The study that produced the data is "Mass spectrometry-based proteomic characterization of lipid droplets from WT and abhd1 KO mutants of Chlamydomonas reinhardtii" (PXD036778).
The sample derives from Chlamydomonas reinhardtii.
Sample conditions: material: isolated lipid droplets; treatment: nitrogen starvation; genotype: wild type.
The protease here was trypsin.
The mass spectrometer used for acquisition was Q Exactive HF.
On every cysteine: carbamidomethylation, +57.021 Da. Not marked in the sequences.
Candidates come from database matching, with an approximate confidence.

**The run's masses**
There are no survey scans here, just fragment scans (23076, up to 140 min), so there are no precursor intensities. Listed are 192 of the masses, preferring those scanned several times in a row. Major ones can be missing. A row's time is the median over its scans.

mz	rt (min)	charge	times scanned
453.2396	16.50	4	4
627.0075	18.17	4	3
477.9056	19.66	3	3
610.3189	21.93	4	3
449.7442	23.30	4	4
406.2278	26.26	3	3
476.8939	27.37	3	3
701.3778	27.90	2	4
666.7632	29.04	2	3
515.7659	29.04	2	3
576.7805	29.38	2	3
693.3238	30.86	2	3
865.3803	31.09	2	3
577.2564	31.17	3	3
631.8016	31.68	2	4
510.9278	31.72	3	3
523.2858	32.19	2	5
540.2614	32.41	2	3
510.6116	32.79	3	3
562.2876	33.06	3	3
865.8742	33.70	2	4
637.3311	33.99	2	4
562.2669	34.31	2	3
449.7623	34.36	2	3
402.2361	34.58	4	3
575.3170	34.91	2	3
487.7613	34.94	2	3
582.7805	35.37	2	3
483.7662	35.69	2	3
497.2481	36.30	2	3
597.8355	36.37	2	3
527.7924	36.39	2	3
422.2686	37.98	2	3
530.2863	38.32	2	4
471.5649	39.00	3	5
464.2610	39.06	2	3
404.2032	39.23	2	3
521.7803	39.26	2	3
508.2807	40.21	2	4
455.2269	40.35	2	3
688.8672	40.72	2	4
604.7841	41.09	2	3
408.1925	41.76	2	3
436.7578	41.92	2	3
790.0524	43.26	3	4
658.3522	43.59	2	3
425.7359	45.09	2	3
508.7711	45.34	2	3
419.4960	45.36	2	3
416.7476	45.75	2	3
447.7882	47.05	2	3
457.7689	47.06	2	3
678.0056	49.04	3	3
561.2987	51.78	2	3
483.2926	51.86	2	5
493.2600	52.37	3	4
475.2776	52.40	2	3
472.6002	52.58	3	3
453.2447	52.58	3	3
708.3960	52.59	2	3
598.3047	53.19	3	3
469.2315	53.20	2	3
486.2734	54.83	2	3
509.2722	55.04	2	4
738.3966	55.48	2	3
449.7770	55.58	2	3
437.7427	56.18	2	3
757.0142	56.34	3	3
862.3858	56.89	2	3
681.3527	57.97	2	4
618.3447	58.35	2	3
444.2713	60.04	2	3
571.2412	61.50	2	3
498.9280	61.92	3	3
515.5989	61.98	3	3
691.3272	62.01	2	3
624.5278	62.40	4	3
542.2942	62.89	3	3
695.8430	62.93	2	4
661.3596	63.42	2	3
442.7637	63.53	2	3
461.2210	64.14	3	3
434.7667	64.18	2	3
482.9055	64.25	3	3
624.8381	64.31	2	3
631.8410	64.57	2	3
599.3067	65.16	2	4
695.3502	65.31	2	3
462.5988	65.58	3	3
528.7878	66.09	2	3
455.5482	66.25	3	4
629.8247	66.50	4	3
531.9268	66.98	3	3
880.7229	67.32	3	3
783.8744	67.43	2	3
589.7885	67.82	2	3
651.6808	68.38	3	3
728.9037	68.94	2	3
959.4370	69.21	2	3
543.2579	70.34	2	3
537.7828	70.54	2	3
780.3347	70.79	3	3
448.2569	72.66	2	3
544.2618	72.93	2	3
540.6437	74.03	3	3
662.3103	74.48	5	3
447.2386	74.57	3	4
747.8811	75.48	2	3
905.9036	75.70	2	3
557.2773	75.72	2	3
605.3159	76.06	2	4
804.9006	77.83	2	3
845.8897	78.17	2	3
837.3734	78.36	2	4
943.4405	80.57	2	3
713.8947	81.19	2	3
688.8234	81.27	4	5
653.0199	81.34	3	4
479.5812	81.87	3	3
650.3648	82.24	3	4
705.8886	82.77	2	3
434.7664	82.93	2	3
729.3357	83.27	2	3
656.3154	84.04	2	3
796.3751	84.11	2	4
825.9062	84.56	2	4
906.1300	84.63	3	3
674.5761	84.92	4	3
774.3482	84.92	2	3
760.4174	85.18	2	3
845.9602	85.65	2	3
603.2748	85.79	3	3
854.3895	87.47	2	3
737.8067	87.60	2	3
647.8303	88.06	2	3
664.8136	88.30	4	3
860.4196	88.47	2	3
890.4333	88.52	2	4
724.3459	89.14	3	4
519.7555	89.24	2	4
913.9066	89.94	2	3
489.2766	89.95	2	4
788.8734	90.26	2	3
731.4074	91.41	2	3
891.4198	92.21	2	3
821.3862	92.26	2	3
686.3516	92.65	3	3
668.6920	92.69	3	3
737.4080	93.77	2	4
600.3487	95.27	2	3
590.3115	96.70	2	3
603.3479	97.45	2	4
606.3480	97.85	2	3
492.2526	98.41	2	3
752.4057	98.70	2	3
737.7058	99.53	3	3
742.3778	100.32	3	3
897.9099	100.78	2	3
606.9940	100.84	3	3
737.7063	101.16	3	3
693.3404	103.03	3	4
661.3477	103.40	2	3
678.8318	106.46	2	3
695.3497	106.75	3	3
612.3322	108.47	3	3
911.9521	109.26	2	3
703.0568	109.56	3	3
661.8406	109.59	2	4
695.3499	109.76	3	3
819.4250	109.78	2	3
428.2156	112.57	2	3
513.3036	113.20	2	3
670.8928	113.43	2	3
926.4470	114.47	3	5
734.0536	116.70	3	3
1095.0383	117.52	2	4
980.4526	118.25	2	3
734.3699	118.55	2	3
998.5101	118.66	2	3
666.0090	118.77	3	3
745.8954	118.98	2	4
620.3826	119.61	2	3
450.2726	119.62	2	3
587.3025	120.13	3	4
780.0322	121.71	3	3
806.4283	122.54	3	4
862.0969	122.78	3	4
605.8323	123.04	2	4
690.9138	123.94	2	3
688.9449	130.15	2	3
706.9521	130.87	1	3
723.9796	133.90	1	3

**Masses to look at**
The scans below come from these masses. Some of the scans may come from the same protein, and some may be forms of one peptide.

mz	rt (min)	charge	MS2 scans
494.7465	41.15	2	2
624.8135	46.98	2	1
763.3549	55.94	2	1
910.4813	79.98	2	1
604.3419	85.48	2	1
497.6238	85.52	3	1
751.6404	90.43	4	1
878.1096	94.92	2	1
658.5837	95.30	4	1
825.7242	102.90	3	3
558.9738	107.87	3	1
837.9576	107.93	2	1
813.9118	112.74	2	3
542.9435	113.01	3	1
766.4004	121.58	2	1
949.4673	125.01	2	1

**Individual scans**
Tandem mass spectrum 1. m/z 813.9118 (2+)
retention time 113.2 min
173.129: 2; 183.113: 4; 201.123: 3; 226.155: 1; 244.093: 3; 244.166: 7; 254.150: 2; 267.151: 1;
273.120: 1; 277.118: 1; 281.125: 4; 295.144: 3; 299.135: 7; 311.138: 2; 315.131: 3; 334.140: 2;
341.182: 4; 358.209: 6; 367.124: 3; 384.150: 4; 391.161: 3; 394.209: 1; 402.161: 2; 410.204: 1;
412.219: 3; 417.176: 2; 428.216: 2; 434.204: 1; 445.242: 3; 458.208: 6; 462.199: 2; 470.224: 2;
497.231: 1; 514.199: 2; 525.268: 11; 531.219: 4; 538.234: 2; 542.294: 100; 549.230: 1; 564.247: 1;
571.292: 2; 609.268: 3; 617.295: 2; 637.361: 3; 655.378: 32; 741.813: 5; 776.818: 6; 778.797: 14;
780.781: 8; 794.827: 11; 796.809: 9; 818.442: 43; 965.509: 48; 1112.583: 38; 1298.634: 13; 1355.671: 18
What each peak is:
244.166: y2 +PK
358.209: y3 +N
445.242: y4 +S
542.294: y5 +P
655.378: y6 +L
818.442: y7 +Y
965.509: y8 +F
1112.583: y9 +F
1298.634: y11 +GE
1355.671: y12 +G
201.123: b2 +LS
226.155: y2-H2O
341.182: y3-NH3
428.216: y4-NH3
525.268: y5-NH3
637.361: y6-H2O
183.113: b2-H2O
254.150: b3-H2O
497.231: b6-H2O
173.129: a2
244.093: internal-GGE
267.151: internal-FF-CO
273.120: internal-SAGG
277.118: internal-EF
281.125: internal-PSN-H2O
295.144: internal-FF
299.135: internal-PSN
311.138: internal-FY
315.131: internal-AGGE
334.140: internal-GEF
391.161: internal-GGEF
412.219: internal-LPSN
458.208: internal-FFY
571.292: internal-FFYL
ID: LSAGGEFFYLPSNPK
How sure: very high
Protein: Uncharacterized protein (CHLRE_10g424450v5, A8ICB0)

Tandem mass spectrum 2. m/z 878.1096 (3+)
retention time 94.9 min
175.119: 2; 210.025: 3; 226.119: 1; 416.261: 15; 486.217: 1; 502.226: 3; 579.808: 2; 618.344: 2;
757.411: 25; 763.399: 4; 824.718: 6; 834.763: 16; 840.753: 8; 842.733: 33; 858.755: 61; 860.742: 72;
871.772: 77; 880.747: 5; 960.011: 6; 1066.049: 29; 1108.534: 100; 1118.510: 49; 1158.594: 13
What each peak is:
175.119: y1 +R
416.261: y3 +IQ
757.411: y12++
960.011: y15++ +YLE
834.763: y20+++
502.226: b4
1118.510: b9
1108.534: b18++
1158.594: y9-NH3
871.772: parent-H2O+++
226.119: internal-PQ
486.217: internal-EDIQ
ID: ESERPNYLELPQPVRYEDIQR picked at isotope +1
How sure: high
Protein: Uncharacterized protein (CHLRE_10g424450v5, A8ICB0)

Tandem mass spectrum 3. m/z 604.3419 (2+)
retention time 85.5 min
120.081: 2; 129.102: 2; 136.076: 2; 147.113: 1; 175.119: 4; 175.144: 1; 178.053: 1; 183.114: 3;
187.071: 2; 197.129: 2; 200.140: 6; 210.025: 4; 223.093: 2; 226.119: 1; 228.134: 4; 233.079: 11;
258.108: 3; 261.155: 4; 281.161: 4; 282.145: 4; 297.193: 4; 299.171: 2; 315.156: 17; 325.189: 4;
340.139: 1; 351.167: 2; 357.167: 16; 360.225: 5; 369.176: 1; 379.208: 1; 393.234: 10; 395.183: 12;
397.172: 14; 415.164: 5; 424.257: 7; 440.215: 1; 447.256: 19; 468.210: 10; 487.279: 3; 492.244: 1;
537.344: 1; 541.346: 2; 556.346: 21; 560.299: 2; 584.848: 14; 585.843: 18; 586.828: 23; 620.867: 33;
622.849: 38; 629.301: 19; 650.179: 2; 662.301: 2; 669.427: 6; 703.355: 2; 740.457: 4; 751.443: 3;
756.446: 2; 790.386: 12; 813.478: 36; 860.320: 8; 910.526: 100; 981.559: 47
What each peak is:
147.113: y1 +K
261.155: y2 +N
360.225: y3 +V
556.346: y5 +PV
669.427: y6 +L
740.457: y7 +A
282.145: b3 +[-17.0265]-QVA
397.172: b4 +D
468.210: b5 +A
129.102: y1-H2O
183.114: a2
369.176: a4
440.215: a5
ID: [-17.0265]-QVADAALPVVNK
How sure: high
Protein: Reticulon-like protein (CHLRE_06g308950v5, A0A2K3DRI8)

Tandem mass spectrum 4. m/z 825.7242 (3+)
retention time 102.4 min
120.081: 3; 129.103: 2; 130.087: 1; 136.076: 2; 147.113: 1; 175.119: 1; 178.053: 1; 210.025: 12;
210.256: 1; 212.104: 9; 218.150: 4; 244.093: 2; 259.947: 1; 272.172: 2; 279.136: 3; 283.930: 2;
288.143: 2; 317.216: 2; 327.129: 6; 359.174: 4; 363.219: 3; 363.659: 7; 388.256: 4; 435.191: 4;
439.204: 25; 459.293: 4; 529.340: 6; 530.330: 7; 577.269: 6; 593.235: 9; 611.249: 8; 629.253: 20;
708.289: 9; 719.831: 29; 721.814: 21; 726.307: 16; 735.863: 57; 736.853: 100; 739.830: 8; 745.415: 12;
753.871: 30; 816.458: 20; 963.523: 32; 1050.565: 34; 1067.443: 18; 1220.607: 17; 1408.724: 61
What each peak is:
147.113: y1 +K
218.150: y2 +A
317.216: y3 +V
388.256: y4 +A
459.293: y5 +A
530.330: y6 +A
745.415: y8 +SQ
816.458: y9 +A
963.523: y10 +F
1050.565: y11 +S
1408.724: y14 +PNF
629.253: b8
726.307: b9 +P
1067.443: b12 +PPM[+15.9949]
129.103: y1-H2O
130.087: y1-NH3
611.249: b8-H2O
708.289: b9-H2O
212.104: internal-PN
327.129: internal-PGGD
359.174: internal-PNF
439.204: internal-PPPM[+15.9949]
120.081: immonium F
ID: AGPGGDSSPPPM[+15.9949]PNFSFASQAAAVAK
How sure: very high
Protein: Uncharacterized protein (CHLRE_10g424450v5, A8ICB0)

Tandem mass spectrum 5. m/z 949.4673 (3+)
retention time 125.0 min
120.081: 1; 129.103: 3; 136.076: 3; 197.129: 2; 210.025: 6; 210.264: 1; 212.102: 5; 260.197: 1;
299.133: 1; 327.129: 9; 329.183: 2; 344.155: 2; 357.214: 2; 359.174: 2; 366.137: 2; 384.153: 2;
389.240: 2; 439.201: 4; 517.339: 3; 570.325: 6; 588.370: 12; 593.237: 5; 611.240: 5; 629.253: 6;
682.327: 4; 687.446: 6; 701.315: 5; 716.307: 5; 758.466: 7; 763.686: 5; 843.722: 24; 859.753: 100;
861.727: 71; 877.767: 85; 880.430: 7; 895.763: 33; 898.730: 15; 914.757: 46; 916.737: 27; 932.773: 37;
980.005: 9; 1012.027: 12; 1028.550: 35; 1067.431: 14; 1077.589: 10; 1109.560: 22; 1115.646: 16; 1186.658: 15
What each peak is:
260.197: y2 +IK
389.240: y3 +E
517.339: y4 +K
588.370: y5 +A
687.446: y6 +V
758.466: y7 +A
1115.646: y11
1186.658: y12 +A
1012.027: y19++
629.253: b8
1067.431: b12
129.103: y1-H2O
611.240: b8-H2O
120.081: immonium F
ID: AGPGGDSSPPPM[+15.9949]PNFSFASQAAAVAKEIK picked at isotope +1
How sure: high
Protein: Uncharacterized protein (CHLRE_10g424450v5, A8ICB0)

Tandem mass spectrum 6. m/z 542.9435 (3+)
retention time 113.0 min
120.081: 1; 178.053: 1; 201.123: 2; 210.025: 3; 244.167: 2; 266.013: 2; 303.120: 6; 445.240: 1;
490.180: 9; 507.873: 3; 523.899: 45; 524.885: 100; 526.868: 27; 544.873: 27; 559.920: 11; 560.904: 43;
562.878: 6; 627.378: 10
The same neutral mass as scan 1, at another charge and at about the same time. The peaks in common include scan 1's b2, y2 and y4.
What each peak is:
244.167: y2 +PK
445.240: y4 +SN
201.123: b2 +LS
120.081: immonium F
ID: LSAGGEFFYLPSNPK
How sure: low
Protein: Uncharacterized protein (CHLRE_10g424450v5, A8ICB0), if the peptide is right

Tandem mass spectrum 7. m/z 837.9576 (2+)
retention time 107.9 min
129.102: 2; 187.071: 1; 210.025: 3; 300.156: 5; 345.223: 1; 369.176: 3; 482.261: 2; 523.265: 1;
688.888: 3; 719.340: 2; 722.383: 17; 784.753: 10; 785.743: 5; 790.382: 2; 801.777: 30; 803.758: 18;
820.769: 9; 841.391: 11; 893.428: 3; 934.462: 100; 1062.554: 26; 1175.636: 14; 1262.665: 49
What each peak is:
345.223: y3 +GLR
722.383: y6 +TFE
934.462: y8 +PD
1062.554: y9 +K
1175.636: y10 +L
1262.665: y11 +S
187.071: b2 +EG
300.156: b3 +I
523.265: y9-NH3++
482.261: b5-H2O
ID: EGIISLKPDTFEGLR
How sure: very high
Protein: Uncharacterized protein (CHLRE_10g424450v5, A8ICB0)

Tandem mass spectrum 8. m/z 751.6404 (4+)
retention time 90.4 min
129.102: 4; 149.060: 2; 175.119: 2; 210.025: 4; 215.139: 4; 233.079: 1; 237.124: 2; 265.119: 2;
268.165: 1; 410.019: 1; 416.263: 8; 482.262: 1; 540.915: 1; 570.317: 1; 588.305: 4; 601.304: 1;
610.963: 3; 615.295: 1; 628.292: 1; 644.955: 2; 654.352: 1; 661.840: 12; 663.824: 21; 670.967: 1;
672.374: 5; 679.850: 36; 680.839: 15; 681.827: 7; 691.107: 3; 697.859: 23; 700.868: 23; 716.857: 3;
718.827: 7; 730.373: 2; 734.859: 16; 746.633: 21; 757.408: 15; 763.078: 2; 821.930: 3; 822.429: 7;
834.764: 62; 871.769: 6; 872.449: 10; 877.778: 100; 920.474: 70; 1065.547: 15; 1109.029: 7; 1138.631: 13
What each peak is:
175.119: y1 +R
416.263: y3 +IQ
700.868: y11++
757.408: y12++ +L
821.930: y13++ +E
1065.547: y17++
834.764: y20+++ +SER
877.778: y21+++ +E
920.474: y22+++ +K
872.449: b7
482.262: b4-H2O
615.295: b10-NH3++
215.139: a2
746.633: parent-H2O++++
730.373: internal-PNYLEL
822.429: y13++ M+1
ID: EIKESERPNYLELPQPVRYEDIQR picked at isotope +2
How sure: high
Protein: Uncharacterized protein (CHLRE_10g424450v5, A8ICB0)

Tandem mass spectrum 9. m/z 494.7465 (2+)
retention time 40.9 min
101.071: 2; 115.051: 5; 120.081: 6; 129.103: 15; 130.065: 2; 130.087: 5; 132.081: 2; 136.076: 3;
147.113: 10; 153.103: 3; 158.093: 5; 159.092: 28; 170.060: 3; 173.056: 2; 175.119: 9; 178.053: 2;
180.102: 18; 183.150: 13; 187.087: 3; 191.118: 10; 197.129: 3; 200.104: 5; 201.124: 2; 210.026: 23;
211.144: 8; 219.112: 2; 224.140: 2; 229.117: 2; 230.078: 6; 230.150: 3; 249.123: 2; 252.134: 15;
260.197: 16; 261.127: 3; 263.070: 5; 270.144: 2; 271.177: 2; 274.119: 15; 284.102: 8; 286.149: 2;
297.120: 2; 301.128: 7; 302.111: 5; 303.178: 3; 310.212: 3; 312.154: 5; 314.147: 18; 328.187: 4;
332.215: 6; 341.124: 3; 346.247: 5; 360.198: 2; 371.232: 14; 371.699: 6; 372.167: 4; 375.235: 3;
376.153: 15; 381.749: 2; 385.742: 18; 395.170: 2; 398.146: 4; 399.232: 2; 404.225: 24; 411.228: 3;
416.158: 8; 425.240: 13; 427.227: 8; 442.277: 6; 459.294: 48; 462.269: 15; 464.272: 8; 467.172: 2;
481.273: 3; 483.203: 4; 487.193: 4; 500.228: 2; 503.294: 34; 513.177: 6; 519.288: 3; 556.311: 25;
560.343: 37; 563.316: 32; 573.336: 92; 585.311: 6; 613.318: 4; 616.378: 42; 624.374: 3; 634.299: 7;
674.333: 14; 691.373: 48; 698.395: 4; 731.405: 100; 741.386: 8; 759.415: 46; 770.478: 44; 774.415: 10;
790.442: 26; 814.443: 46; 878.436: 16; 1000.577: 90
What each peak is:
147.113: y1 +K
260.197: y2 +L
459.294: y4 +AQ
230.150: y4++
573.336: y5 +N
759.415: y6 +W
115.051: b2 +GG
230.078: b3 +D
416.158: b4 +W
129.103: y1-H2O
130.087: y1-NH3
371.232: y3-NH3
556.311: y5-NH3
371.699: y6-NH3++
398.146: b4-H2O
513.177: b5-NH3
314.147: internal-NAQ
372.167: internal-WNA
427.227: internal-NAQL
487.193: internal-DWNA
500.228: internal-WNAQ
101.071: immonium Q
159.092: immonium W
ID: GGDWNAQLK
How sure: very high
Protein: Uncharacterized protein (CHLRE_10g424450v5, A8ICB0)

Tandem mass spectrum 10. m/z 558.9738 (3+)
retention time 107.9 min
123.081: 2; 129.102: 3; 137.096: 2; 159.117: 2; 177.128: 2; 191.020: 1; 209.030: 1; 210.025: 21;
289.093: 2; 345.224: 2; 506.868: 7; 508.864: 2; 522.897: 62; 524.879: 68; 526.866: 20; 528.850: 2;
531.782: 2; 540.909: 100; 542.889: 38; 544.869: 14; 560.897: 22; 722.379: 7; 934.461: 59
The same neutral mass as scan 7, in a different charge state and at about the same time. The peaks in common include scan 7's y3, y6 and y8.
What each peak is:
345.224: y3 +GLR
722.379: y6 +TFE
934.461: y8 +PD
531.782: y9++ +K
ID: EGIISLKPDTFEGLR
How sure: high
Protein: Uncharacterized protein (CHLRE_10g424450v5, A8ICB0)

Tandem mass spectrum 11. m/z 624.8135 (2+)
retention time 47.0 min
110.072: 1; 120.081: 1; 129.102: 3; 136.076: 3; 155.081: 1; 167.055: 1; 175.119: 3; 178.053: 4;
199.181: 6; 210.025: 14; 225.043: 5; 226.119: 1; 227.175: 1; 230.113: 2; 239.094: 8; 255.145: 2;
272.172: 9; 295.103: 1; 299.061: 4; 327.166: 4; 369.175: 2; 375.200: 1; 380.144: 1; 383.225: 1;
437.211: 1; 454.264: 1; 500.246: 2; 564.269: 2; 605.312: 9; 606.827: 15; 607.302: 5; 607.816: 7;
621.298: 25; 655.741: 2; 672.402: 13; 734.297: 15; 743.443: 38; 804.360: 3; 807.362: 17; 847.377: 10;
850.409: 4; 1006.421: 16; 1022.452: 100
What each peak is:
175.119: y1 +R
272.172: y2 +P
621.298: y5 +GYE
807.362: y7 +GE
1022.452: y10 +GGT
227.175: b2 +LL
255.145: y2-NH3
199.181: a2
136.076: immonium Y
ID: LLGGTGEGYEPR
How sure: very high
Protein: Uncharacterized protein (CHLRE_02g140900v5, A0A2K3E441)

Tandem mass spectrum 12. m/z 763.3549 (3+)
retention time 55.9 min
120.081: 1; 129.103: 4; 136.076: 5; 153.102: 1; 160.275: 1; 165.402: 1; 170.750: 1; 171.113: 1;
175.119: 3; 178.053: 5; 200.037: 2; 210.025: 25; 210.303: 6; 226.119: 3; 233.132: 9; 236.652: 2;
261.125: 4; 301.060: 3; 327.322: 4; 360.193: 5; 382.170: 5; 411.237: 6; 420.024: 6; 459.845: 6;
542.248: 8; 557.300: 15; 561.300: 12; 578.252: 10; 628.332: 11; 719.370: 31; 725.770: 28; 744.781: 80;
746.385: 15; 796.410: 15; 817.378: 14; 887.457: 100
What each peak is: no assignments
ID: unknown

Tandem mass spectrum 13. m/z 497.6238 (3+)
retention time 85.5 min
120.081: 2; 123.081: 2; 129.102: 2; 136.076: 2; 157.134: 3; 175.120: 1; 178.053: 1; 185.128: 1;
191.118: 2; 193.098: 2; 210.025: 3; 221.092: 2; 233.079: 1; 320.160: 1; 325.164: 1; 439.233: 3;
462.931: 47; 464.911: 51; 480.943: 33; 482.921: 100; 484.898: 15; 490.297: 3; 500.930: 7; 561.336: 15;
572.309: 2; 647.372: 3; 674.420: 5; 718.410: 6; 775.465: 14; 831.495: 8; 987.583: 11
What each peak is:
647.372: y6
718.410: y7 +A
831.495: y8 +L
987.583: y10 +GV
185.128: b2 +AL
129.102: y1-H2O
157.134: a2
136.076: immonium Y
ID: ALGYVGVLASGKDLK
How sure: high
Protein: Reticulon-like protein (CHLRE_06g308950v5, A0A2K3DRI8)

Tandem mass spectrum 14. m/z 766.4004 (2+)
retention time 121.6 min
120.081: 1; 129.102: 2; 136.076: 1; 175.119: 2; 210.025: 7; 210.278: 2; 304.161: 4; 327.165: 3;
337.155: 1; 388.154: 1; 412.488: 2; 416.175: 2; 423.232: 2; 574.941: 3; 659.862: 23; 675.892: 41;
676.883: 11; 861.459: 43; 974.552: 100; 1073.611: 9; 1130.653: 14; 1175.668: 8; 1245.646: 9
What each peak is:
175.119: y1 +R
304.161: y2 +E
861.459: y7
974.552: y8 +I
1073.611: y9 +V
1130.653: y10 +G
416.175: y3-NH3
ID: ADTNGVITTLLEER
How sure: high
Protein: Uncharacterized protein (CHLRE_10g424450v5, A8ICB0)

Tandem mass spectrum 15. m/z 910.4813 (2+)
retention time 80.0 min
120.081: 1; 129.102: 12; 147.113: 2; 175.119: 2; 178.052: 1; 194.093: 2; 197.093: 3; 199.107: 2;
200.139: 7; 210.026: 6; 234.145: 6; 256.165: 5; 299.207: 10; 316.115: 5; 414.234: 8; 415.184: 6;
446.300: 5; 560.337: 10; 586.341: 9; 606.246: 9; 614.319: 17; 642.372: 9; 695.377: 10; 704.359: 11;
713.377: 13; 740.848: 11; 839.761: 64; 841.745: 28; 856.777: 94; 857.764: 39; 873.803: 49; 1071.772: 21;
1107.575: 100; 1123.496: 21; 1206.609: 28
What each peak is:
147.113: y1 +K
234.145: y2 +S
446.300: y4 +VL
560.337: y5 +N
1107.575: y10
200.139: b2 +AK
299.207: b3 +V
414.234: b4 +D
614.319: b6 +EA
713.377: b7 +V
129.102: y1-H2O
695.377: b7-H2O
316.115: internal-DEA
415.184: internal-VDEA
120.081: immonium F
ID: AKVDEAVTAFNNNVLSK
How sure: very high
Protein: Reticulon-like protein (CHLRE_06g308950v5, A0A2K3DRI8)

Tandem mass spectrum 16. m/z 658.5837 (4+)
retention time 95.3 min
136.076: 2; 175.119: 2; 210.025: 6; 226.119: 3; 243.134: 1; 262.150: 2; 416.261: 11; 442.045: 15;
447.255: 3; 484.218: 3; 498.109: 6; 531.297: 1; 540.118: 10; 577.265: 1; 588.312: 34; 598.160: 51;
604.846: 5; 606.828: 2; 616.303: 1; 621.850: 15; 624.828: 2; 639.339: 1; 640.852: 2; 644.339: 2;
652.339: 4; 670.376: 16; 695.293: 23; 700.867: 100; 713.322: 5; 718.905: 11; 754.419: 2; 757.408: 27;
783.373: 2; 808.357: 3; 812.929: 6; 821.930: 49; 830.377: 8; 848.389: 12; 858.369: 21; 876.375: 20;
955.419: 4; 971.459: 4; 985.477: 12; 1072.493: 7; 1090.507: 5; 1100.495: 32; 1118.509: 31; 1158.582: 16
What each peak is:
175.119: y1 +R
416.261: y3 +IQ
588.312: y9++
652.339: y10++ +Q
700.867: y11++ +P
757.408: y12++ +L
821.930: y13++ +E
713.322: b6
876.375: b7 +Y
1118.509: b9 +LE
616.303: b10++ +L
1158.582: y9-NH3
812.929: y13-H2O++
484.218: b4-H2O
858.369: b7-H2O
971.459: b8-H2O
1100.495: b9-H2O
848.389: a7
226.119: internal-PQ
243.134: internal-LE
136.076: immonium Y
ID: ESERPNYLELPQPVRYEDIQR
How sure: very high
Protein: Uncharacterized protein (CHLRE_10g424450v5, A8ICB0)

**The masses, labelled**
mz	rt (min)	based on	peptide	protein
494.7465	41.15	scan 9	GGDWNAQLK	Uncharacterized protein (A8ICB0)
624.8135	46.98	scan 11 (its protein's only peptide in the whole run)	LLGGTGEGYEPR	Uncharacterized protein (A0A2K3E441) (rests on one peptide)
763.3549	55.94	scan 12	no label	-
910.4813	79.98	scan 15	AKVDEAVTAFNNNVLSK	Reticulon-like protein (A0A2K3DRI8)
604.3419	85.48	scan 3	[-17.0265]-QVADAALPVVNK	Reticulon-like protein (A0A2K3DRI8)
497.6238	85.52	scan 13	ALGYVGVLASGKDLK	Reticulon-like protein (A0A2K3DRI8)
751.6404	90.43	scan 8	EIKESERPNYLELPQPVRYEDIQR picked at isotope +2	Uncharacterized protein (A8ICB0)
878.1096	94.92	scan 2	ESERPNYLELPQPVRYEDIQR picked at isotope +1	Uncharacterized protein (A8ICB0)
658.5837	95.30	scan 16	ESERPNYLELPQPVRYEDIQR	Uncharacterized protein (A8ICB0)
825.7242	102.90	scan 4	AGPGGDSSPPPM[+15.9949]PNFSFASQAAAVAK	Uncharacterized protein (A8ICB0)
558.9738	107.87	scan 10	EGIISLKPDTFEGLR	Uncharacterized protein (A8ICB0)
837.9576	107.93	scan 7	EGIISLKPDTFEGLR	Uncharacterized protein (A8ICB0)
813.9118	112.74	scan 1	LSAGGEFFYLPSNPK	Uncharacterized protein (A8ICB0)
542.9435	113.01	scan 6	LSAGGEFFYLPSNPK (uncertain)	Uncharacterized protein (A8ICB0), if the peptide is right
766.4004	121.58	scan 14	ADTNGVITTLLEER	Uncharacterized protein (A8ICB0)
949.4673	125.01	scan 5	AGPGGDSSPPPM[+15.9949]PNFSFASQAAAVAKEIK picked at isotope +1	Uncharacterized protein (A8ICB0)

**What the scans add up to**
- Scans 1, 2, 4, 5, 7, 8, 9, 10, 14 and 16: 8 peptides of Uncharacterized protein (CHLRE_10g424450v5, A8ICB0). These scans cover residues 18-82, 183-191, 210-224 and 296-309 of its 339 residues. Scan 6 may belong here too.
- Scans 3, 13 and 15: 3 peptides of Reticulon-like protein (CHLRE_06g308950v5, A0A2K3DRI8). These scans cover residues 99-125 and 180-196 of its 209 residues.